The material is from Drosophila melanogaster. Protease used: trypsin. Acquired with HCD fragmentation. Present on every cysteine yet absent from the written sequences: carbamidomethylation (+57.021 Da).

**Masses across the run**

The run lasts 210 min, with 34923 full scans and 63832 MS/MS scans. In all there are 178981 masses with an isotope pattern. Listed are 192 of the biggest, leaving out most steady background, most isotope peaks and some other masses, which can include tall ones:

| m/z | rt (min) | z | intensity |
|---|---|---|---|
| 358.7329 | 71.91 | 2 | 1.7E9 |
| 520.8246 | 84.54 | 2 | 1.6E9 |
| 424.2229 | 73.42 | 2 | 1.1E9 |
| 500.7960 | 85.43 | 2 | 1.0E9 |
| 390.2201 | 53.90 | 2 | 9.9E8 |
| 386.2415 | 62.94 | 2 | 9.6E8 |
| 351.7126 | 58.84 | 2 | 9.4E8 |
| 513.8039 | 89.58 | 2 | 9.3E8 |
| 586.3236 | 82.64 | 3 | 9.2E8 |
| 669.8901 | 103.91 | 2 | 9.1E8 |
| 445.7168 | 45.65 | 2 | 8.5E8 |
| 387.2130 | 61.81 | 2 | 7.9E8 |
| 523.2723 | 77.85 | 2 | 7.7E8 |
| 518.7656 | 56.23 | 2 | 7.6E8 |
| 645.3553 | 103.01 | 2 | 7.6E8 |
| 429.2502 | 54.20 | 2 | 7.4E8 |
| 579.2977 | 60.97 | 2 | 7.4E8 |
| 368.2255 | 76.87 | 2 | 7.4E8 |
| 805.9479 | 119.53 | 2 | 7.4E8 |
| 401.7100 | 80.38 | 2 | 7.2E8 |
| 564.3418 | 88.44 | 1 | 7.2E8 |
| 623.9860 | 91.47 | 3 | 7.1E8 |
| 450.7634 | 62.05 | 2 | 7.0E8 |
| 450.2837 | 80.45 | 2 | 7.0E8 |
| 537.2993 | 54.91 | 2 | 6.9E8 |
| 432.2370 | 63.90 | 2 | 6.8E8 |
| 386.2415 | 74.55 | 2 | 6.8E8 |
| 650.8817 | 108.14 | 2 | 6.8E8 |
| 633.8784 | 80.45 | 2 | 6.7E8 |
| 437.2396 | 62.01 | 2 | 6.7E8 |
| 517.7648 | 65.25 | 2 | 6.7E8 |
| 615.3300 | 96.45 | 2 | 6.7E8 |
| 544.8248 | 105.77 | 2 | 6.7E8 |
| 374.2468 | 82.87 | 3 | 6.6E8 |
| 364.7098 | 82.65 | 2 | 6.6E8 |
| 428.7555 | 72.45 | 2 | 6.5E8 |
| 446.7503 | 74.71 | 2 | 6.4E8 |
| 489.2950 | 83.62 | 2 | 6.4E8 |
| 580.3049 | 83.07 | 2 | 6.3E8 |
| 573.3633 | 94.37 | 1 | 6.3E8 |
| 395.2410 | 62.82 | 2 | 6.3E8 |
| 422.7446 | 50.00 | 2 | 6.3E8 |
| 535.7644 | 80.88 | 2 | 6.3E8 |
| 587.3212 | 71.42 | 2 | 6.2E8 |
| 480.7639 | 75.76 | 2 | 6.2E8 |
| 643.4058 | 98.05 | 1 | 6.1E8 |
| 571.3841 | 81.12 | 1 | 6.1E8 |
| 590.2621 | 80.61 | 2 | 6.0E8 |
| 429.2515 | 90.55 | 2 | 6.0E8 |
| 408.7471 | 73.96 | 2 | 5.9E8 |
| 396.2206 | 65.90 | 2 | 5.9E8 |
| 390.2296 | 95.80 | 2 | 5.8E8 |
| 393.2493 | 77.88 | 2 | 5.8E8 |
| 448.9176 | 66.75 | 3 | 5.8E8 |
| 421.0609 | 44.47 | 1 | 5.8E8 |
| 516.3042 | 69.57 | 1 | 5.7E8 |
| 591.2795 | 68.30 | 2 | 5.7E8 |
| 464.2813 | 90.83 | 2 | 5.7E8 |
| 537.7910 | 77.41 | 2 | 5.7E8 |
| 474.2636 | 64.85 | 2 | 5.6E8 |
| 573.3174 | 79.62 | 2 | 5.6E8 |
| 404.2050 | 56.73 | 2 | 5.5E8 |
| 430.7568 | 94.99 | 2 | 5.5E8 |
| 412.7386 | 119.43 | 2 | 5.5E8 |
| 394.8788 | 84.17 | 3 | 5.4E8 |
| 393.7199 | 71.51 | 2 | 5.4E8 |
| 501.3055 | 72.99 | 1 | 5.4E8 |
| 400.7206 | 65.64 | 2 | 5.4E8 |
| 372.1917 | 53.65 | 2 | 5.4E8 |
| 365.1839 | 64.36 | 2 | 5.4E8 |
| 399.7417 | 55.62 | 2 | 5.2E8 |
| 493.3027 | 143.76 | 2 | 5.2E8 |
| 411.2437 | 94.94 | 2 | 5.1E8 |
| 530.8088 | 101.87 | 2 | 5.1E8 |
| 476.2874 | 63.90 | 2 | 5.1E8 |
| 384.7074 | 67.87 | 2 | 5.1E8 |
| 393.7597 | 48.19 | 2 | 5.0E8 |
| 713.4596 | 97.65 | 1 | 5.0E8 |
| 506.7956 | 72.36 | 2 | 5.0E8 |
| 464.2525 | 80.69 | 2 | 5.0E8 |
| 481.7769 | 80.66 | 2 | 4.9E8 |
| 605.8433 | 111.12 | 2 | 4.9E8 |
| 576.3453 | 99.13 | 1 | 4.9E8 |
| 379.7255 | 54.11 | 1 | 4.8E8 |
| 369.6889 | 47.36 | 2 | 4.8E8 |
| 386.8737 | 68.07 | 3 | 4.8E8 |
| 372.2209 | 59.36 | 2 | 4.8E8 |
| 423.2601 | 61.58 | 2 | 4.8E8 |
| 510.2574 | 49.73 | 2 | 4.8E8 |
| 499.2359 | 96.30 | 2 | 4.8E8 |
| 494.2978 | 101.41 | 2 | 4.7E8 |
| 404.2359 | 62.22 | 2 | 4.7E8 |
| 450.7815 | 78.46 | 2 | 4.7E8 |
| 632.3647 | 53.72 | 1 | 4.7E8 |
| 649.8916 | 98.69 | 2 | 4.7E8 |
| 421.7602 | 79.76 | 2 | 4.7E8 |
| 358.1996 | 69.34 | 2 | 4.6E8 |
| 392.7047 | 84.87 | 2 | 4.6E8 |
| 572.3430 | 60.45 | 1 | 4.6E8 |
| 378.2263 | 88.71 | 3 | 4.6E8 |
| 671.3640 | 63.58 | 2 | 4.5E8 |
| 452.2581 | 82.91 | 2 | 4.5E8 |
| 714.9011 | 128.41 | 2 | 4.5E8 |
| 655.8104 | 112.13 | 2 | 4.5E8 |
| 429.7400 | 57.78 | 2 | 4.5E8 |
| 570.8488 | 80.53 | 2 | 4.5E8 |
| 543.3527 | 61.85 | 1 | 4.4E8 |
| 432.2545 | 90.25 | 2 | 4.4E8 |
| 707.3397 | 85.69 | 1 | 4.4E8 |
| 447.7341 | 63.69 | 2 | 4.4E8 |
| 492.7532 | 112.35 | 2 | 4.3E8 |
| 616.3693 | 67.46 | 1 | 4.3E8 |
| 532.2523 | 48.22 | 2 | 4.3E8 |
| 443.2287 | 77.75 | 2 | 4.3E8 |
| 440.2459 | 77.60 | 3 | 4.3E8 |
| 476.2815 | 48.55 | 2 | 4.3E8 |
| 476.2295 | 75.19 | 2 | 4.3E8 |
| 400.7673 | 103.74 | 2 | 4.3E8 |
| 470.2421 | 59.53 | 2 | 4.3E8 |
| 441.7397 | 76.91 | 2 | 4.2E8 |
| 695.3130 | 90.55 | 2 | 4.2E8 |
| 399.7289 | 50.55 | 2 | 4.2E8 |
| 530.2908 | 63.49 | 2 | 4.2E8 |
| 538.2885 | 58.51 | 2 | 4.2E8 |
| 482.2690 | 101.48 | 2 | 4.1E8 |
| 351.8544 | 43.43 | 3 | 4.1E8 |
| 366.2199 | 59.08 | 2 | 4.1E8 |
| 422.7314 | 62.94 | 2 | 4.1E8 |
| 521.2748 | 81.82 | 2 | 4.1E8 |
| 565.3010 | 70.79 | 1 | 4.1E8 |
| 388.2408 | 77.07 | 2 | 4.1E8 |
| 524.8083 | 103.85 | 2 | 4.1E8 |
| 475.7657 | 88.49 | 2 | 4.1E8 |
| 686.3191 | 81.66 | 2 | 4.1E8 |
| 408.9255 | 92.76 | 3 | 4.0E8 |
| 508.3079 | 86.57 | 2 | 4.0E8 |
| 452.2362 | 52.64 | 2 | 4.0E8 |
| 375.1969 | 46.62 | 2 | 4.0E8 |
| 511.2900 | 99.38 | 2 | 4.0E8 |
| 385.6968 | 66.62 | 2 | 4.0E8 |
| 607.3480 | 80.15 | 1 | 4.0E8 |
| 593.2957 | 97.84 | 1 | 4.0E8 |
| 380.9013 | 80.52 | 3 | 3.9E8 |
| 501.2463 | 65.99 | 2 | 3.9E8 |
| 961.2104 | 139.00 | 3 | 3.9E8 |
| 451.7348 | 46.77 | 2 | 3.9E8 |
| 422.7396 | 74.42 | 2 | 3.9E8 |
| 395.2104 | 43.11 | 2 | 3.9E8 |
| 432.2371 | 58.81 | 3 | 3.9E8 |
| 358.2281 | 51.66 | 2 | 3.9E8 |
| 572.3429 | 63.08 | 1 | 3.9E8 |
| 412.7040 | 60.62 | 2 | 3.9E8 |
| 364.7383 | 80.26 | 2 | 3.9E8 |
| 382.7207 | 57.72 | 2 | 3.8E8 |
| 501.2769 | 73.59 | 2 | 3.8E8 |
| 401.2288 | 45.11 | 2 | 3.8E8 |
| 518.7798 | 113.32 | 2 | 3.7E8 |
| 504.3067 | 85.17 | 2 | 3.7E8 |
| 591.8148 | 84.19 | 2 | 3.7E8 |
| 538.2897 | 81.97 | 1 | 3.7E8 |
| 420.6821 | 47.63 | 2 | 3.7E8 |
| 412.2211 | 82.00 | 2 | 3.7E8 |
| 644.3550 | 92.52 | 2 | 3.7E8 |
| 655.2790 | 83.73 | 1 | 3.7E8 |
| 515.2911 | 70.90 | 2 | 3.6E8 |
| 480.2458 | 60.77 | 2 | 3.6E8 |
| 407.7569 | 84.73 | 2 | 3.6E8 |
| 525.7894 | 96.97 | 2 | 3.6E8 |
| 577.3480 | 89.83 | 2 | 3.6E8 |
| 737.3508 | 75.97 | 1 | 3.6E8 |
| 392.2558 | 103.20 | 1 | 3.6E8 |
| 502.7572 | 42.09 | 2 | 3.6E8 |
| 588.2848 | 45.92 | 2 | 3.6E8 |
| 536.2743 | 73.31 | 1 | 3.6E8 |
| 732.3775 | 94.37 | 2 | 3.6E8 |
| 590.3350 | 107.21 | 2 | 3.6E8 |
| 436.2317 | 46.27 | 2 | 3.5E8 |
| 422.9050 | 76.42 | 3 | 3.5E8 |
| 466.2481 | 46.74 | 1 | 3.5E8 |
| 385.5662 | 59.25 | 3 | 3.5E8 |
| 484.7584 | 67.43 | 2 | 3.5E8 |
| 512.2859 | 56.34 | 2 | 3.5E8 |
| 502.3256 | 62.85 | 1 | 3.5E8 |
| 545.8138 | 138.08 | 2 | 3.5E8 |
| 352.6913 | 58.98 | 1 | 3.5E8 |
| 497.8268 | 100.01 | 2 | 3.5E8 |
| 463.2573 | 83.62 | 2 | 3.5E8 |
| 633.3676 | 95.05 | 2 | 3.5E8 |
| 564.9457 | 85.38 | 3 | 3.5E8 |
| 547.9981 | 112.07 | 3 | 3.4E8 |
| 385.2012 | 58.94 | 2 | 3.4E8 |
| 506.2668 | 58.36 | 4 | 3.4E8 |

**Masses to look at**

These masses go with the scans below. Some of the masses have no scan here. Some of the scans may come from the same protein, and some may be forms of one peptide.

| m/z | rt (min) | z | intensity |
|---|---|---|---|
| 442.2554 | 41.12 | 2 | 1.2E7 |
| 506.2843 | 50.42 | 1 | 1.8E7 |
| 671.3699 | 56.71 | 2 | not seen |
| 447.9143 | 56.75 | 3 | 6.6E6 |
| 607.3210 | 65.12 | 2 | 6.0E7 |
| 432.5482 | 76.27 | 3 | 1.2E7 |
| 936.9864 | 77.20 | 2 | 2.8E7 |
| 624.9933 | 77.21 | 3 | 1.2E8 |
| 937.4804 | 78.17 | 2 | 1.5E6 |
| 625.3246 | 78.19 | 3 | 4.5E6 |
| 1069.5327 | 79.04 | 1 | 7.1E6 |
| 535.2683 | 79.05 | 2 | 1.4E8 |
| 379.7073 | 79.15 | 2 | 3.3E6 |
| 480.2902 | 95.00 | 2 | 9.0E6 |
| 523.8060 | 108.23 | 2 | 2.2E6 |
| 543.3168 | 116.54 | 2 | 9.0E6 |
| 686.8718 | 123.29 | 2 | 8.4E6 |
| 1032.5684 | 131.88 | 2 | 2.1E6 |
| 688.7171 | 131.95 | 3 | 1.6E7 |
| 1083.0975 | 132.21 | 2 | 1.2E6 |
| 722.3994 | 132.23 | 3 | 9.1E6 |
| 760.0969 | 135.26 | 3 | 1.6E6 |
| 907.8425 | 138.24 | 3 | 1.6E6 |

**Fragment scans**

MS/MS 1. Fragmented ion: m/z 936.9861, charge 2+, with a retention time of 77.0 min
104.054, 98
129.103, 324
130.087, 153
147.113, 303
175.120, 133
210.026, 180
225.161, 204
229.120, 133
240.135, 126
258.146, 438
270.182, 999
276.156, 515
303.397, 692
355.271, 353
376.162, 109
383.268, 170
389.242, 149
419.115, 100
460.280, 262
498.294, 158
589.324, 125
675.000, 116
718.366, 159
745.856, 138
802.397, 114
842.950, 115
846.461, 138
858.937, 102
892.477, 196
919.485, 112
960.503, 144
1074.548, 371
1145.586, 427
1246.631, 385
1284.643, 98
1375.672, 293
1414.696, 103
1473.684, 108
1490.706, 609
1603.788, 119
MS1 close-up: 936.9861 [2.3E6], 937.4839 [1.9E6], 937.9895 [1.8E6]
Peptide: VGLIDETANNKEEAIEK (99%)
What each peak is:
104.054, 98 [unassigned]
129.103, 324 [a2]
130.087, 153 [y1-NH3]
147.113, 303 [y1]
175.120, 133 [unassigned]
210.026, 180 [unassigned]
225.161, 204 [unassigned]
229.120, 133 [internal ID]
240.135, 126 [unassigned]
258.146, 438 [y2-H2O]
270.182, 999 [b3]
276.156, 515 [y2]
303.397, 692 [unassigned]
355.271, 353 [a4]
376.162, 109 [unassigned]
383.268, 170 [b4]
389.242, 149 [y3]
419.115, 100 [unassigned]
460.280, 262 [y4]
498.294, 158 [b5]
589.324, 125 [y5]
675.000, 116 [unassigned]
718.366, 159 [y6]
745.856, 138 [y13++]
802.397, 114 [y14++]
842.950, 115 [unassigned]
846.461, 138 [y7]
858.937, 102 [y15++]
892.477, 196 [unassigned]
919.485, 112 [unassigned]
960.503, 144 [y8]
1074.548, 371 [y9]
1145.586, 427 [y10]
1246.631, 385 [y11]
1284.643, 98 [b12]
1375.672, 293 [y12]
1414.696, 103 [unassigned]
1473.684, 108 [y13-NH3]
1490.706, 609 [y13]
1603.788, 119 [y14]

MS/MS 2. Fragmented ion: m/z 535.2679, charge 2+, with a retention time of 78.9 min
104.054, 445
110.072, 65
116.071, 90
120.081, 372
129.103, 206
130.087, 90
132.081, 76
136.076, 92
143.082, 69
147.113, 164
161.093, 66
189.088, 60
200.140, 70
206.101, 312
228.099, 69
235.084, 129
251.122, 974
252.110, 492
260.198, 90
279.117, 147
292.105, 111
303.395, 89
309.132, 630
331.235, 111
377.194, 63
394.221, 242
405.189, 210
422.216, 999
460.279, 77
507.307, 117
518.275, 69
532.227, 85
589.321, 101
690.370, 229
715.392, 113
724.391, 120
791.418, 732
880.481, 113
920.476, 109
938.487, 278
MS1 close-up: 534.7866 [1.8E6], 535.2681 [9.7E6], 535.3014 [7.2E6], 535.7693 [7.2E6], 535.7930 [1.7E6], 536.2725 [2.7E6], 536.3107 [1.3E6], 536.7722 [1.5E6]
Peptide: MFTTEEALK (99%)
What each peak is:
104.054, 445 [imm. M]
110.072, 65 [unassigned]
116.071, 90 [unassigned]
120.081, 372 [imm. F]
129.103, 206 [y1-H2O]
130.087, 90 [y1-NH3]
132.081, 76 [unassigned]
136.076, 92 [unassigned]
143.082, 69 [unassigned]
147.113, 164 [y1]
161.093, 66 [unassigned]
189.088, 60 [unassigned]
200.140, 70 [unassigned]
206.101, 312 [unassigned]
228.099, 69 [unassigned]
235.084, 129 [unassigned]
251.122, 974 [a2]
252.110, 492 [unassigned]
260.198, 90 [y2]
279.117, 147 [b2]
292.105, 111 [unassigned]
303.395, 89 [unassigned]
309.132, 630 [unassigned]
331.235, 111 [y3]
377.194, 63 [unassigned]
394.221, 242 [unassigned]
405.189, 210 [unassigned]
422.216, 999 [unassigned]
460.279, 77 [y4]
507.307, 117 [unassigned]
518.275, 69 [unassigned]
532.227, 85 [unassigned]
589.321, 101 [y5]
690.370, 229 [y6]
715.392, 113 [unassigned]
724.391, 120 [unassigned]
791.418, 732 [y7]
880.481, 113 [unassigned]
920.476, 109 [y8-H2O]
938.487, 278 [y8]

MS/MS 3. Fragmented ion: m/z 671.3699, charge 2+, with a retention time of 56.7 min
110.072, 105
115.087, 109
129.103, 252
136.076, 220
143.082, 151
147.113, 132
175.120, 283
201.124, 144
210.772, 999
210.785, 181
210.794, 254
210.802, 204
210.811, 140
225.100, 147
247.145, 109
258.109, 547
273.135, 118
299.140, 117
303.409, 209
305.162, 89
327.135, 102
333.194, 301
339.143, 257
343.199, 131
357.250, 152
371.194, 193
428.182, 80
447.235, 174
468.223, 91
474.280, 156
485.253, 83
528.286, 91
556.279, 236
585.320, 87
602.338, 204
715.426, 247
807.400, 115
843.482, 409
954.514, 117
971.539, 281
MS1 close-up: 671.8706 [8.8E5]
Peptide: AADLQQLQNGRK (99%)
What each peak is:
110.072, 105 [unassigned]
115.087, 109 [a2]
129.103, 252 [y1-H2O]
136.076, 220 [unassigned]
143.082, 151 [b2]
147.113, 132 [y1]
175.120, 283 [unassigned]
201.124, 144 [unassigned]
210.772, 999 [unassigned]
210.785, 181 [unassigned]
210.794, 254 [unassigned]
210.802, 204 [unassigned]
210.811, 140 [unassigned]
225.100, 147 [unassigned]
247.145, 109 [unassigned]
258.109, 547 [b3]
273.135, 118 [unassigned]
299.140, 117 [unassigned]
303.409, 209 [unassigned]
305.162, 89 [unassigned]
327.135, 102 [unassigned]
333.194, 301 [unassigned]
339.143, 257 [unassigned]
343.199, 131 [a4]
357.250, 152 [unassigned]
371.194, 193 [b4]
428.182, 80 [unassigned]
447.235, 174 [unassigned]
468.223, 91 [unassigned]
474.280, 156 [y4]
485.253, 83 [unassigned]
528.286, 91 [unassigned]
556.279, 236 [unassigned]
585.320, 87 [unassigned]
602.338, 204 [y5]
715.426, 247 [y6]
807.400, 115 [unassigned]
843.482, 409 [y7]
954.514, 117 [y8-NH3]
971.539, 281 [y8]

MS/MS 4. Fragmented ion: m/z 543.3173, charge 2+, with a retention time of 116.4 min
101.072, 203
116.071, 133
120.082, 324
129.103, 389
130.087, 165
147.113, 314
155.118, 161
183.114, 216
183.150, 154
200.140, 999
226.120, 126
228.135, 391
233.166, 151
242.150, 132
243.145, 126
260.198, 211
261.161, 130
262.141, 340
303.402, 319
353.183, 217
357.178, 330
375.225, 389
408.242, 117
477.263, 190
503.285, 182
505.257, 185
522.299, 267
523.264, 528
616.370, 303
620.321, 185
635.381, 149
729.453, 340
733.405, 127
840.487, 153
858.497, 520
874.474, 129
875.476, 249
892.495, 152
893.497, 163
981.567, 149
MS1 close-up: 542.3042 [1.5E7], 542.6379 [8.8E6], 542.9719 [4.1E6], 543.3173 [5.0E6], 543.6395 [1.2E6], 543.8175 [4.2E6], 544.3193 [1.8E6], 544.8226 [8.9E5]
Peptide: NLELLQDLK (99%)
What each peak is:
101.072, 203 [imm. Q]
116.071, 133 [unassigned]
120.082, 324 [unassigned]
129.103, 389 [y1-H2O]
130.087, 165 [y1-NH3]
147.113, 314 [y1]
155.118, 161 [unassigned]
183.114, 216 [unassigned]
183.150, 154 [unassigned]
200.140, 999 [a2]
226.120, 126 [unassigned]
228.135, 391 [b2]
233.166, 151 [unassigned]
242.150, 132 [internal LQ]
243.145, 126 [unassigned]
260.198, 211 [y2]
261.161, 130 [unassigned]
262.141, 340 [unassigned]
303.402, 319 [unassigned]
353.183, 217 [unassigned]
357.178, 330 [b3]
375.225, 389 [y3]
408.242, 117 [unassigned]
477.263, 190 [unassigned]
503.285, 182 [y4]
505.257, 185 [unassigned]
522.299, 267 [unassigned]
523.264, 528 [unassigned]
616.370, 303 [y5]
620.321, 185 [unassigned]
635.381, 149 [unassigned]
729.453, 340 [y6]
733.405, 127 [unassigned]
840.487, 153 [y7-H2O]
858.497, 520 [y7]
874.474, 129 [unassigned]
875.476, 249 [unassigned]
892.495, 152 [unassigned]
893.497, 163 [unassigned]
981.567, 149 [unassigned]

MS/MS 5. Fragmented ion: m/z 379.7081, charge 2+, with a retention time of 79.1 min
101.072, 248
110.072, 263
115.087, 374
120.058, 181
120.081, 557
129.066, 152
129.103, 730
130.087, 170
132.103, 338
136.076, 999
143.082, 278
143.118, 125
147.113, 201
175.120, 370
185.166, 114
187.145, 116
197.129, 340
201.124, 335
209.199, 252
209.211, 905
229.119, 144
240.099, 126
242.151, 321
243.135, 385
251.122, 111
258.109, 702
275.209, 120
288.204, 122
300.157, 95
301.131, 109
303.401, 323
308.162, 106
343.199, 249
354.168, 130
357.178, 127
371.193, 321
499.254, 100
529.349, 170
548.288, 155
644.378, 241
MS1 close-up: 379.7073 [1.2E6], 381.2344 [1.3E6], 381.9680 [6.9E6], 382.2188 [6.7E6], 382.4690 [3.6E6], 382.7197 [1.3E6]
Relative to scan 3, the neutral mass is about 583.32 Da lighter. The peaks in common include scan 3's b2, b3 and b4. Moved by the same mass: scan 3's y6 to 132.103 (y1 here).
Peptide: AADLQQL (98%)
What each peak is:
101.072, 248 [imm. Q]
110.072, 263 [unassigned]
115.087, 374 [a2]
120.058, 181 [unassigned]
120.081, 557 [unassigned]
129.066, 152 [unassigned]
129.103, 730 [unassigned]
130.087, 170 [unassigned]
132.103, 338 [y1]
136.076, 999 [unassigned]
143.082, 278 [b2]
143.118, 125 [unassigned]
147.113, 201 [unassigned]
175.120, 370 [unassigned]
185.166, 114 [unassigned]
187.145, 116 [unassigned]
197.129, 340 [unassigned]
201.124, 335 [unassigned]
209.199, 252 [unassigned]
209.211, 905 [unassigned]
229.119, 144 [unassigned]
240.099, 126 [b3-H2O]
242.151, 321 [y2-H2O]
243.135, 385 [y2-NH3]
251.122, 111 [unassigned]
258.109, 702 [b3]
275.209, 120 [unassigned]
288.204, 122 [unassigned]
300.157, 95 [internal ADL]
301.131, 109 [unassigned]
303.401, 323 [unassigned]
308.162, 106 [unassigned]
343.199, 249 [a4]
354.168, 130 [unassigned]
357.178, 127 [internal DLQ]
371.193, 321 [b4]
499.254, 100 [b5]
529.349, 170 [unassigned]
548.288, 155 [unassigned]
644.378, 241 [unassigned]

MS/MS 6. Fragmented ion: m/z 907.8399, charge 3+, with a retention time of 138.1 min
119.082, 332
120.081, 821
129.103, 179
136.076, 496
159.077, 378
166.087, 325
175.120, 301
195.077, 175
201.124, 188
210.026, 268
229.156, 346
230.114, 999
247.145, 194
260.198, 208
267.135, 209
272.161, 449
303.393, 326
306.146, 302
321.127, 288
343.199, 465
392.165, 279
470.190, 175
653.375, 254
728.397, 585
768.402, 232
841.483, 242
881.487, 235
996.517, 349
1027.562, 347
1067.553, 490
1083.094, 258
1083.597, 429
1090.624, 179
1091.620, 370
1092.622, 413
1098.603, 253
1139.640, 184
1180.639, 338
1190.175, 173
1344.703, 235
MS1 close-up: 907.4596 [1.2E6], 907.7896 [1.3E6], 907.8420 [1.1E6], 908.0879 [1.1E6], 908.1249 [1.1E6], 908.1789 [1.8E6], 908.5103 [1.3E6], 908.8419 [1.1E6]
Peptide: TGIATLTMNRPPVNGLNLELLQDLK (90%)
What each peak is:
119.082, 332 [unassigned]
120.081, 821 [unassigned]
129.103, 179 [y1-H2O]
136.076, 496 [unassigned]
159.077, 378 [b2]
166.087, 325 [unassigned]
175.120, 301 [unassigned]
195.077, 175 [unassigned]
201.124, 188 [unassigned]
210.026, 268 [unassigned]
229.156, 346 [unassigned]
230.114, 999 [unassigned]
247.145, 194 [unassigned]
260.198, 208 [y2]
267.135, 209 [unassigned]
272.161, 449 [b3]
303.393, 326 [unassigned]
306.146, 302 [unassigned]
321.127, 288 [unassigned]
343.199, 465 [b4]
392.165, 279 [unassigned]
470.190, 175 [unassigned]
653.375, 254 [unassigned]
728.397, 585 [unassigned]
768.402, 232 [unassigned]
841.483, 242 [unassigned]
881.487, 235 [unassigned]
996.517, 349 [unassigned]
1027.562, 347 [unassigned]
1067.553, 490 [unassigned]
1083.094, 258 [y19++]
1083.597, 429 [y19++ iso1]
1090.624, 179 [unassigned]
1091.620, 370 [unassigned]
1092.622, 413 [unassigned]
1098.603, 253 [unassigned]
1139.640, 184 [y20++]
1180.639, 338 [unassigned]
1190.175, 173 [unassigned]
1344.703, 235 [unassigned]

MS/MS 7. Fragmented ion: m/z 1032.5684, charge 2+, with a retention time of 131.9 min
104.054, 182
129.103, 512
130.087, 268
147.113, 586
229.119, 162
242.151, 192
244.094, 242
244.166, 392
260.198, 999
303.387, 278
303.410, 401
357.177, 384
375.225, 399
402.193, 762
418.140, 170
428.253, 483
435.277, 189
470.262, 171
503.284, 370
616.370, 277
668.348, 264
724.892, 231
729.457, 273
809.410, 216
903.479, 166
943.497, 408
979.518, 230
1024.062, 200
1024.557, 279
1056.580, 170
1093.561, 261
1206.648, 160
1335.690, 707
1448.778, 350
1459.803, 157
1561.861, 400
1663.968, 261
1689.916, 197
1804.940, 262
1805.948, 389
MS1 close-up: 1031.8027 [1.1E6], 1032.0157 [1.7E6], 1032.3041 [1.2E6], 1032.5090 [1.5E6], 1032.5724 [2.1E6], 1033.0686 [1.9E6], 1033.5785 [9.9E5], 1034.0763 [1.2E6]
Relative to scan 4, this peptide measures about 978.50 Da heavier. The peaks in common include that scan's y1, y2, y3, y4, y5 and y6. Moved by the same mass: that scan's b2 to 1206.648 (b11 here), b3 to 1335.690 (b12 here).
Peptide: MNRPPVNGLNLELLQDLK (99%)
What each peak is:
104.054, 182 [imm. M]
129.103, 512 [y1-H2O]
130.087, 268 [y1-NH3]
147.113, 586 [y1]
229.119, 162 [internal DL]
242.151, 192 [internal LQ]
244.094, 242 [internal QD]
244.166, 392 [unassigned]
260.198, 999 [y2]
303.387, 278 [unassigned]
303.410, 401 [unassigned]
357.177, 384 [internal NLE]
375.225, 399 [y3]
402.193, 762 [b3]
418.140, 170 [unassigned]
428.253, 483 [unassigned]
435.277, 189 [unassigned]
470.262, 171 [internal LNLE]
503.284, 370 [y4]
616.370, 277 [y5]
668.348, 264 [b12++]
724.892, 231 [b13++]
729.457, 273 [y6]
809.410, 216 [b7]
903.479, 166 [unassigned]
943.497, 408 [unassigned]
979.518, 230 [b9]
1024.062, 200 [precursor-NH3++]
1024.557, 279 [precursor-NH3++ iso1]
1056.580, 170 [unassigned]
1093.561, 261 [b10]
1206.648, 160 [b11]
1335.690, 707 [b12]
1448.778, 350 [b13]
1459.803, 157 [unassigned]
1561.861, 400 [b14]
1663.968, 261 [unassigned]
1689.916, 197 [b15]
1804.940, 262 [b16]
1805.948, 389 [b16 iso1]

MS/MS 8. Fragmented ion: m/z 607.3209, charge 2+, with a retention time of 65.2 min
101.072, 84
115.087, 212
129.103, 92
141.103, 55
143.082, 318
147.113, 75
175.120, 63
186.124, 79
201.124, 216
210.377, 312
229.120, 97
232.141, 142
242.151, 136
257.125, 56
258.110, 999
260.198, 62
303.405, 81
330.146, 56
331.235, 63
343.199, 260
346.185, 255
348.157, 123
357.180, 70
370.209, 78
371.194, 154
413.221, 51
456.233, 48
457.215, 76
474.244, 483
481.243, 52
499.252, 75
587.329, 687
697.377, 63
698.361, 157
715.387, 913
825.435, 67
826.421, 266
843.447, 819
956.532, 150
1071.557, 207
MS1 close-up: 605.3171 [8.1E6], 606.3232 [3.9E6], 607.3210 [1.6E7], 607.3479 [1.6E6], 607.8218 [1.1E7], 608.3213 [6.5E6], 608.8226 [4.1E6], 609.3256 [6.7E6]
Against scan 3, this peptide measures about 128.10 Da lighter. Recurring here: that scan's b2, b3 and b4. Shifted by that mass: scan 3's y4 to 346.185 (y3 here), y5 to 474.244 (y4 here), y6 to 587.329 (y5 here), y7 to 715.387 (y6 here), y8 to 843.447 (y7 here).
Peptide: AADLQQLQNGR (99%)
What each peak is:
101.072, 84 [imm. Q]
115.087, 212 [a2]
129.103, 92 [unassigned]
141.103, 55 [unassigned]
143.082, 318 [b2]
147.113, 75 [unassigned]
175.120, 63 [y1]
186.124, 79 [unassigned]
201.124, 216 [internal DL-CO]
210.377, 312 [unassigned]
229.120, 97 [internal DL]
232.141, 142 [y2]
242.151, 136 [internal LQ]
257.125, 56 [internal QQ]
258.110, 999 [b3]
260.198, 62 [unassigned]
303.405, 81 [unassigned]
330.146, 56 [unassigned]
331.235, 63 [unassigned]
343.199, 260 [a4]
346.185, 255 [y3]
348.157, 123 [unassigned]
357.180, 70 [internal DLQ]
370.209, 78 [internal LQQ]
371.194, 154 [b4]
413.221, 51 [unassigned]
456.233, 48 [y4-H2O]
457.215, 76 [y4-NH3]
474.244, 483 [y4]
481.243, 52 [b5-H2O]
499.252, 75 [b5]
587.329, 687 [y5]
697.377, 63 [unassigned]
698.361, 157 [y6-NH3]
715.387, 913 [y6]
825.435, 67 [unassigned]
826.421, 266 [y7-NH3]
843.447, 819 [y7]
956.532, 150 [y8]
1071.557, 207 [y9]

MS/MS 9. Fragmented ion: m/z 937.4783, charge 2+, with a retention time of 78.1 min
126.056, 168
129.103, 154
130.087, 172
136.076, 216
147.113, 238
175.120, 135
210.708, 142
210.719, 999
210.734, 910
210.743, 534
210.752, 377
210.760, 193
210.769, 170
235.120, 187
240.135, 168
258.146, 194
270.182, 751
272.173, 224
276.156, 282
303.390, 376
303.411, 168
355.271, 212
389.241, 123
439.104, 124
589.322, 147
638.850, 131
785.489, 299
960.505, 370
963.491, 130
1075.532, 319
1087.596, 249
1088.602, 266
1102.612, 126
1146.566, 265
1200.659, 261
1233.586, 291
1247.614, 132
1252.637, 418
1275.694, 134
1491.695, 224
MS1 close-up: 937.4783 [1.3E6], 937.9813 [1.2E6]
Against scan 1, the neutral mass is about 0.98 Da heavier. The peaks in common include that scan's b3, y1, y2, y3, y5 and y8. Shifted by that mass: scan 1's y9 to 1075.532, y10 to 1146.566, y11 to 1247.614, y13 to 1491.695.
Peptide: VGLIDETAN[Deamidated]NKEEAIEK (95%)
What each peak is:
126.056, 168 [unassigned]
129.103, 154 [a2]
130.087, 172 [y1-NH3]
136.076, 216 [unassigned]
147.113, 238 [y1]
175.120, 135 [unassigned]
210.708, 142 [unassigned]
210.719, 999 [unassigned]
210.734, 910 [unassigned]
210.743, 534 [unassigned]
210.752, 377 [unassigned]
210.760, 193 [unassigned]
210.769, 170 [unassigned]
235.120, 187 [unassigned]
240.135, 168 [unassigned]
258.146, 194 [y2-H2O]
270.182, 751 [b3]
272.173, 224 [unassigned]
276.156, 282 [y2]
303.390, 376 [unassigned]
303.411, 168 [unassigned]
355.271, 212 [unassigned]
389.241, 123 [y3]
439.104, 124 [unassigned]
589.322, 147 [y5]
638.850, 131 [unassigned]
785.489, 299 [unassigned]
960.505, 370 [y8]
963.491, 130 [unassigned]
1075.532, 319 [y9]
1087.596, 249 [unassigned]
1088.602, 266 [unassigned]
1102.612, 126 [unassigned]
1146.566, 265 [y10]
1200.659, 261 [unassigned]
1233.586, 291 [unassigned]
1247.614, 132 [y11]
1252.637, 418 [unassigned]
1275.694, 134 [unassigned]
1491.695, 224 [y13]

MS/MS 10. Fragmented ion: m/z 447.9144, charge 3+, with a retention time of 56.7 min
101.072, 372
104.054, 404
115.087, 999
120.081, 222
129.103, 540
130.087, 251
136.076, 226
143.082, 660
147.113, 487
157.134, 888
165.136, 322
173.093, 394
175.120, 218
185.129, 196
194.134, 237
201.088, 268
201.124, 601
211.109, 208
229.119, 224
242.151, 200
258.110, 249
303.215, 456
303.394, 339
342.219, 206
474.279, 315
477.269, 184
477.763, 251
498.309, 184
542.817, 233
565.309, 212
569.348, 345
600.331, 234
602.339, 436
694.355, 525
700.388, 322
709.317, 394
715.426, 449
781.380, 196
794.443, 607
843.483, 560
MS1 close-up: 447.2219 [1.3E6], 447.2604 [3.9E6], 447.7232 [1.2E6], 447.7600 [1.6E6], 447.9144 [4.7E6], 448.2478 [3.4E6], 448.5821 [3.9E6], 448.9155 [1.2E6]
The same neutral mass as scan 3, in a different charge state and at about the same time. Recurring here: scan 3's b2, b3, y1, y4, y5, y6 and y7.
Peptide: AADLQQLQNGRK (99%)
What each peak is:
101.072, 372 [imm. Q]
104.054, 404 [unassigned]
115.087, 999 [a2]
120.081, 222 [unassigned]
129.103, 540 [y1-H2O]
130.087, 251 [y1-NH3]
136.076, 226 [unassigned]
143.082, 660 [b2]
147.113, 487 [y1]
157.134, 888 [unassigned]
165.136, 322 [unassigned]
173.093, 394 [unassigned]
175.120, 218 [unassigned]
185.129, 196 [unassigned]
194.134, 237 [unassigned]
201.088, 268 [unassigned]
201.124, 601 [unassigned]
211.109, 208 [unassigned]
229.119, 224 [unassigned]
242.151, 200 [unassigned]
258.110, 249 [b3]
303.215, 456 [y2]
303.394, 339 [unassigned]
342.219, 206 [unassigned]
474.279, 315 [y4]
477.269, 184 [unassigned]
477.763, 251 [y8-NH3++]
498.309, 184 [unassigned]
542.817, 233 [y9++]
565.309, 212 [unassigned]
569.348, 345 [unassigned]
600.331, 234 [y10++]
602.339, 436 [y5]
694.355, 525 [unassigned]
700.388, 322 [unassigned]
709.317, 394 [unassigned]
715.426, 449 [y6]
781.380, 196 [unassigned]
794.443, 607 [unassigned]
843.483, 560 [y7]

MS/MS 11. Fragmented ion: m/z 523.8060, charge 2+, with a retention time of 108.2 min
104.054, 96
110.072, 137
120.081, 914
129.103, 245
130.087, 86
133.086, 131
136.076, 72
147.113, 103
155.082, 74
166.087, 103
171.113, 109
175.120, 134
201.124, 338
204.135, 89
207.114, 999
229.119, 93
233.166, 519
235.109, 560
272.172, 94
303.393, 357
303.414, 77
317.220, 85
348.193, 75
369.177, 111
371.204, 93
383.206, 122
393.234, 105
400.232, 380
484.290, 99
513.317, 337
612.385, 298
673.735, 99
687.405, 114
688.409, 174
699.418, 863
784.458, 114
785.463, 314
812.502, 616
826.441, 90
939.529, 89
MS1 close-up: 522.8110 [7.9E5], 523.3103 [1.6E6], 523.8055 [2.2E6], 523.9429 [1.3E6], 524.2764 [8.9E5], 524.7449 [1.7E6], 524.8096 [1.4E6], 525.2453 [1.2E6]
Peptide: SFLSVLPQR (99%)
What each peak is:
104.054, 96 [unassigned]
110.072, 137 [unassigned]
120.081, 914 [imm. F]
129.103, 245 [unassigned]
130.087, 86 [unassigned]
133.086, 131 [unassigned]
136.076, 72 [unassigned]
147.113, 103 [unassigned]
155.082, 74 [unassigned]
166.087, 103 [unassigned]
171.113, 109 [unassigned]
175.120, 134 [y1]
201.124, 338 [internal LS]
204.135, 89 [unassigned]
207.114, 999 [a2]
229.119, 93 [unassigned]
233.166, 519 [unassigned]
235.109, 560 [b2]
272.172, 94 [unassigned]
303.393, 357 [unassigned]
303.414, 77 [unassigned]
317.220, 85 [unassigned]
348.193, 75 [b3]
369.177, 111 [unassigned]
371.204, 93 [unassigned]
383.206, 122 [y3-NH3]
393.234, 105 [unassigned]
400.232, 380 [y3]
484.290, 99 [unassigned]
513.317, 337 [y4]
612.385, 298 [y5]
673.735, 99 [unassigned]
687.405, 114 [unassigned]
688.409, 174 [unassigned]
699.418, 863 [y6]
784.458, 114 [unassigned]
785.463, 314 [unassigned]
812.502, 616 [y7]
826.441, 90 [unassigned]
939.529, 89 [unassigned]

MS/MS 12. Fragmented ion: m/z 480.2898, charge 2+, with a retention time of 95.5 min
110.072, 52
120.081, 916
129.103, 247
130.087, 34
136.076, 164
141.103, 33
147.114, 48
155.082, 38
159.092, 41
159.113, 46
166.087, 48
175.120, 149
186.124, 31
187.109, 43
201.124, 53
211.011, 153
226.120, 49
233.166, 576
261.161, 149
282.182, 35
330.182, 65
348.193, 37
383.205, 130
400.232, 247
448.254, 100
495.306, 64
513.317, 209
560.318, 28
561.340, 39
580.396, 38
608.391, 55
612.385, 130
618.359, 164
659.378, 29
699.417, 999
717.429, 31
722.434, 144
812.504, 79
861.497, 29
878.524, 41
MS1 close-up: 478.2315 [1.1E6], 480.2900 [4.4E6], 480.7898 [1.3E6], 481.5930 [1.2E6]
Relative to scan 11, the neutral mass is about 87.03 Da lighter. Recurring here: scan 11's y1, y3, y4, y5, y6 and y7. Shifted by that mass: that scan's b3 to 261.161 (b2 here).
Peptide: FLSVLPQR (99%)
What each peak is:
110.072, 52 [unassigned]
120.081, 916 [imm. F]
129.103, 247 [unassigned]
130.087, 34 [unassigned]
136.076, 164 [unassigned]
141.103, 33 [unassigned]
147.114, 48 [unassigned]
155.082, 38 [unassigned]
159.092, 41 [unassigned]
159.113, 46 [internal SV-CO]
166.087, 48 [unassigned]
175.120, 149 [y1]
186.124, 31 [unassigned]
187.109, 43 [internal SV]
201.124, 53 [internal LS]
211.011, 153 [unassigned]
226.120, 49 [internal PQ]
233.166, 576 [a2]
261.161, 149 [b2]
282.182, 35 [unassigned]
330.182, 65 [b3-H2O]
348.193, 37 [b3]
383.205, 130 [y3-NH3]
400.232, 247 [y3]
448.254, 100 [unassigned]
495.306, 64 [y4-H2O]
513.317, 209 [y4]
560.318, 28 [unassigned]
561.340, 39 [unassigned]
580.396, 38 [unassigned]
608.391, 55 [unassigned]
612.385, 130 [y5]
618.359, 164 [unassigned]
659.378, 29 [unassigned]
699.417, 999 [y6]
717.429, 31 [unassigned]
722.434, 144 [unassigned]
812.504, 79 [y7]
861.497, 29 [unassigned]
878.524, 41 [unassigned]

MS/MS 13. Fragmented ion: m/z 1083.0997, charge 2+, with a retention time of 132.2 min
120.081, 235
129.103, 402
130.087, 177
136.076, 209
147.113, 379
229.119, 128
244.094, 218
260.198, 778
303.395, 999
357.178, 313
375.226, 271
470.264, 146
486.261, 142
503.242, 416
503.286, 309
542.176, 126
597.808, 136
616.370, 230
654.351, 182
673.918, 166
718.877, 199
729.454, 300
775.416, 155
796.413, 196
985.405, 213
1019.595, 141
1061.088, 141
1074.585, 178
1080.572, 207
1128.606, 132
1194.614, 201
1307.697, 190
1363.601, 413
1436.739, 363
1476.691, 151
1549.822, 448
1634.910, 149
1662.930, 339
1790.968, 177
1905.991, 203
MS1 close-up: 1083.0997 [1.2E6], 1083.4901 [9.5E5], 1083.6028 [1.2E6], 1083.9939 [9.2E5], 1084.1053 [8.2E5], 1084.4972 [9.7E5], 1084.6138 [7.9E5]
Against scan 7, the neutral mass is about 101.06 Da heavier. Shared peaks include scan 7's y1, y2, y3, y4, y5 and y6. Moved by the same mass, divided by the ion's charge: that scan's b9 to 1080.572 (b10 here), b10 to 1194.614 (b11 here), b11 to 1307.697 (b12 here), b12 to 1436.739 (b13 here), b12++ to 718.877 (b13++ here).
Peptide: TMNRPPVNGLNLELLQDLK (99%)
What each peak is:
120.081, 235 [unassigned]
129.103, 402 [y1-H2O]
130.087, 177 [y1-NH3]
136.076, 209 [unassigned]
147.113, 379 [y1]
229.119, 128 [internal DL]
244.094, 218 [internal QD]
260.198, 778 [y2]
303.395, 999 [unassigned]
357.178, 313 [internal NLE]
375.226, 271 [y3]
470.264, 146 [internal LNLE]
486.261, 142 [y4-NH3]
503.242, 416 [b4]
503.286, 309 [y4]
542.176, 126 [unassigned]
597.808, 136 [b11++]
616.370, 230 [y5]
654.351, 182 [b12++]
673.918, 166 [unassigned]
718.877, 199 [b13++]
729.454, 300 [y6]
775.416, 155 [b14++]
796.413, 196 [b7]
985.405, 213 [unassigned]
1019.595, 141 [unassigned]
1061.088, 141 [unassigned]
1074.585, 178 [precursor-NH3++]
1080.572, 207 [b10]
1128.606, 132 [unassigned]
1194.614, 201 [b11]
1307.697, 190 [b12]
1363.601, 413 [unassigned]
1436.739, 363 [b13]
1476.691, 151 [unassigned]
1549.822, 448 [b14]
1634.910, 149 [unassigned]
1662.930, 339 [unassigned]
1790.968, 177 [b16]
1905.991, 203 [b17]

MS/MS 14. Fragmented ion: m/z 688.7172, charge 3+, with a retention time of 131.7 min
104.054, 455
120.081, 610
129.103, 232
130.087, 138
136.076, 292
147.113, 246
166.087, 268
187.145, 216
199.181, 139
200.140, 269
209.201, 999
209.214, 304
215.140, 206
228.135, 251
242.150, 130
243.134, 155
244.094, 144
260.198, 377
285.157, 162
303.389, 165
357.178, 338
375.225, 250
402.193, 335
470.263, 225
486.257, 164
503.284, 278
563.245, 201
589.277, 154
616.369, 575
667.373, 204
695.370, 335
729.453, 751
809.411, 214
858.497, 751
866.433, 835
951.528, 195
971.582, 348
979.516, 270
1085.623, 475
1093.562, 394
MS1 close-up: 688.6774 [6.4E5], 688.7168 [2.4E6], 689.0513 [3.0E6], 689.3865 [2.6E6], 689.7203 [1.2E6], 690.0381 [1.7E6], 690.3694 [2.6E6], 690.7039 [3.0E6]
The same neutral mass as scan 7, at another charge and at about the same time. Recurring here: scan 7's b9, b10, y1, y2, y3, y4, y5 and y6.
Peptide: MNRPPVNGLNLELLQDLK (99%)
What each peak is:
104.054, 455 [imm. M]
120.081, 610 [unassigned]
129.103, 232 [y1-H2O]
130.087, 138 [y1-NH3]
136.076, 292 [unassigned]
147.113, 246 [y1]
166.087, 268 [unassigned]
187.145, 216 [unassigned]
199.181, 139 [unassigned]
200.140, 269 [internal LN-CO]
209.201, 999 [unassigned]
209.214, 304 [unassigned]
215.140, 206 [internal LE-CO]
228.135, 251 [internal LN]
242.150, 130 [internal LQ]
243.134, 155 [internal LE]
244.094, 144 [internal QD]
260.198, 377 [y2]
285.157, 162 [internal NGL]
303.389, 165 [unassigned]
357.178, 338 [internal NLE]
375.225, 250 [y3]
402.193, 335 [b3]
470.263, 225 [internal LNLE]
486.257, 164 [y4-NH3]
503.284, 278 [y4]
563.245, 201 [unassigned]
589.277, 154 [unassigned]
616.369, 575 [y5]
667.373, 204 [a6]
695.370, 335 [b6]
729.453, 751 [y6]
809.411, 214 [b7]
858.497, 751 [y7]
866.433, 835 [b8]
951.528, 195 [a9]
971.582, 348 [y8]
979.516, 270 [b9]
1085.623, 475 [y9]
1093.562, 394 [b10]

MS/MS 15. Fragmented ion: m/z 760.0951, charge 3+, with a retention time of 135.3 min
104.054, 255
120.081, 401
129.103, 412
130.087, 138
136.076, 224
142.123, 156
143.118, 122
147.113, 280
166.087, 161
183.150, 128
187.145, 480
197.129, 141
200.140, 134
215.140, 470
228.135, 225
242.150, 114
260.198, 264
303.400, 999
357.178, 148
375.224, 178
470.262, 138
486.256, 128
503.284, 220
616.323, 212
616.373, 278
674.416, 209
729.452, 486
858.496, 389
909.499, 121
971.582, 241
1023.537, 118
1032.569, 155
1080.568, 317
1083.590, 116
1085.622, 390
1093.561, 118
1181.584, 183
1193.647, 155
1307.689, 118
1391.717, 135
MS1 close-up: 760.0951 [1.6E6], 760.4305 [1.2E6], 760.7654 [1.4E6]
Relative to scan 13, the neutral mass is about 113.08 Da heavier. Recurring here: that scan's y1, y2, y3, y4, y5 and y6. Moved by the same mass: scan 13's b4 to 616.323 (b5 here), b7 to 909.499 (b8 here), b10 to 1193.647 (b11 here), b11 to 1307.689 (b12 here).
Peptide: LTMNRPPVNGLNLELLQDLK (99%)
What each peak is:
104.054, 255 [imm. M]
120.081, 401 [unassigned]
129.103, 412 [y1-H2O]
130.087, 138 [y1-NH3]
136.076, 224 [unassigned]
142.123, 156 [unassigned]
143.118, 122 [unassigned]
147.113, 280 [y1]
166.087, 161 [unassigned]
183.150, 128 [unassigned]
187.145, 480 [a2]
197.129, 141 [b2-H2O]
200.140, 134 [internal LN-CO]
215.140, 470 [b2]
228.135, 225 [internal LN]
242.150, 114 [internal LQ]
260.198, 264 [y2]
303.400, 999 [unassigned]
357.178, 148 [internal NLE]
375.224, 178 [y3]
470.262, 138 [internal LNLE]
486.256, 128 [y4-NH3]
503.284, 220 [y4]
616.323, 212 [b5]
616.373, 278 [y5]
674.416, 209 [unassigned]
729.452, 486 [y6]
858.496, 389 [y7]
909.499, 121 [b8]
971.582, 241 [y8]
1023.537, 118 [b9]
1032.569, 155 [y18++]
1080.568, 317 [b10]
1083.590, 116 [unassigned]
1085.622, 390 [y9]
1093.561, 118 [unassigned]
1181.584, 183 [unassigned]
1193.647, 155 [b11]
1307.689, 118 [b12]
1391.717, 135 [unassigned]

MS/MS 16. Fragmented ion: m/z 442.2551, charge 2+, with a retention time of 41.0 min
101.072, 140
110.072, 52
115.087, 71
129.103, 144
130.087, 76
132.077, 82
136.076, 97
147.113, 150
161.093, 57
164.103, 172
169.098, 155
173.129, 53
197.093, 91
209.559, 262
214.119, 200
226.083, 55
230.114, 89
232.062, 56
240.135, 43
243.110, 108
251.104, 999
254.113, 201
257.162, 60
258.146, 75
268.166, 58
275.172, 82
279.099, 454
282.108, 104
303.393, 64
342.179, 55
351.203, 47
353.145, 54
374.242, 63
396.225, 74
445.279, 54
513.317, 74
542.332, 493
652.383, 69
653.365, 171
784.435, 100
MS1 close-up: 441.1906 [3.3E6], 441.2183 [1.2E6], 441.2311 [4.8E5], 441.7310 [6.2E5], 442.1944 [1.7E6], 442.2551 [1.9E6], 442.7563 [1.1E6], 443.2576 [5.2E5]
Peptide: VNQPAVQK (99%)
What each peak is:
101.072, 140 [imm. Q]
110.072, 52 [unassigned]
115.087, 71 [unassigned]
129.103, 144 [y1-H2O]
130.087, 76 [y1-NH3]
132.077, 82 [unassigned]
136.076, 97 [unassigned]
147.113, 150 [y1]
161.093, 57 [unassigned]
164.103, 172 [unassigned]
169.098, 155 [unassigned]
173.129, 53 [unassigned]
197.093, 91 [b2-NH3]
209.559, 262 [unassigned]
214.119, 200 [b2]
226.083, 55 [unassigned]
230.114, 89 [unassigned]
232.062, 56 [unassigned]
240.135, 43 [unassigned]
243.110, 108 [unassigned]
251.104, 999 [unassigned]
254.113, 201 [unassigned]
257.162, 60 [y2-H2O]
258.146, 75 [y2-NH3]
268.166, 58 [internal PAV]
275.172, 82 [y2]
279.099, 454 [unassigned]
282.108, 104 [unassigned]
303.393, 64 [unassigned]
342.179, 55 [b3]
351.203, 47 [unassigned]
353.145, 54 [unassigned]
374.242, 63 [y3]
396.225, 74 [internal QPAV]
445.279, 54 [y4]
513.317, 74 [unassigned]
542.332, 493 [y5]
652.383, 69 [unassigned]
653.365, 171 [y6-NH3]
784.435, 100 [y7]

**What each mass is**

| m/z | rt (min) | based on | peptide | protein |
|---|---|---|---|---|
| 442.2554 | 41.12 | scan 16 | VNQPAVQK | Enoyl-CoA delta isomerase 1, mitochondrial (Q9VL68) |
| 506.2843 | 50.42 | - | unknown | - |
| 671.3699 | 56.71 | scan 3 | AADLQQLQNGRK | Enoyl-CoA delta isomerase 1, mitochondrial (Q9VL68) |
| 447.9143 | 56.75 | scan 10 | AADLQQLQNGRK | Enoyl-CoA delta isomerase 1, mitochondrial (Q9VL68) |
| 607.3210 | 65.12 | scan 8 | AADLQQLQNGR | Enoyl-CoA delta isomerase 1, mitochondrial (Q9VL68) |
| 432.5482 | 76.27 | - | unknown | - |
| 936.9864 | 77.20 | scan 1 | VGLIDETANNKEEAIEK | Enoyl-CoA delta isomerase 1, mitochondrial (Q9VL68) |
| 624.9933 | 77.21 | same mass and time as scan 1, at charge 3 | VGLIDETANNKEEAIEK | Enoyl-CoA delta isomerase 1, mitochondrial (Q9VL68) |
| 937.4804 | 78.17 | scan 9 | VGLIDETAN[Deamidated]NKEEAIEK | Enoyl-CoA delta isomerase 1, mitochondrial (Q9VL68) |
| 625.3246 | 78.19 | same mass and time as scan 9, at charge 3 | VGLIDETAN[Deamidated]NKEEAIEK | Enoyl-CoA delta isomerase 1, mitochondrial (Q9VL68) |
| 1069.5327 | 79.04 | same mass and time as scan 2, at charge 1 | MFTTEEALK | Enoyl-CoA delta isomerase 1, mitochondrial (Q9VL68) |
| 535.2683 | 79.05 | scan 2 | MFTTEEALK | Enoyl-CoA delta isomerase 1, mitochondrial (Q9VL68) |
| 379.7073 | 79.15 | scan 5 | AADLQQL | Enoyl-CoA delta isomerase 1, mitochondrial (Q9VL68) |
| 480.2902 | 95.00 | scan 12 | FLSVLPQR | Enoyl-CoA delta isomerase 1, mitochondrial (Q9VL68) |
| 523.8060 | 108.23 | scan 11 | SFLSVLPQR | Enoyl-CoA delta isomerase 1, mitochondrial (Q9VL68) |
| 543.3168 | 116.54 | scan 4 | NLELLQDLK | Enoyl-CoA delta isomerase 1, mitochondrial (Q9VL68) |
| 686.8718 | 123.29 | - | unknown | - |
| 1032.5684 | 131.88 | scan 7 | MNRPPVNGLNLELLQDLK | Enoyl-CoA delta isomerase 1, mitochondrial (Q9VL68) |
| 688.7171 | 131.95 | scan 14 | MNRPPVNGLNLELLQDLK | Enoyl-CoA delta isomerase 1, mitochondrial (Q9VL68) |
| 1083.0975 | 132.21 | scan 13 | TMNRPPVNGLNLELLQDLK | Enoyl-CoA delta isomerase 1, mitochondrial (Q9VL68) |
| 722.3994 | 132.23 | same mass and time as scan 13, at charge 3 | TMNRPPVNGLNLELLQDLK | Enoyl-CoA delta isomerase 1, mitochondrial (Q9VL68) |
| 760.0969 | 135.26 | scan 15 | LTMNRPPVNGLNLELLQDLK | Enoyl-CoA delta isomerase 1, mitochondrial (Q9VL68) |
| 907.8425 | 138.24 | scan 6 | TGIATLTMNRPPVNGLNLELLQDLK | Enoyl-CoA delta isomerase 1, mitochondrial (Q9VL68) |

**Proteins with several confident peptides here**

- Scans 1, 2, 3, 4, 5, 6, 7, 8, 9, 10, 11, 12, 13, 14, 15 and 16: 13 peptides of Enoyl-CoA delta isomerase 1, mitochondrial (Dmel\CG4598, Q9VL68). These scans cover residues 34-58, 168-176, 187-212, 237-248 and 258-265 of its 281 residues.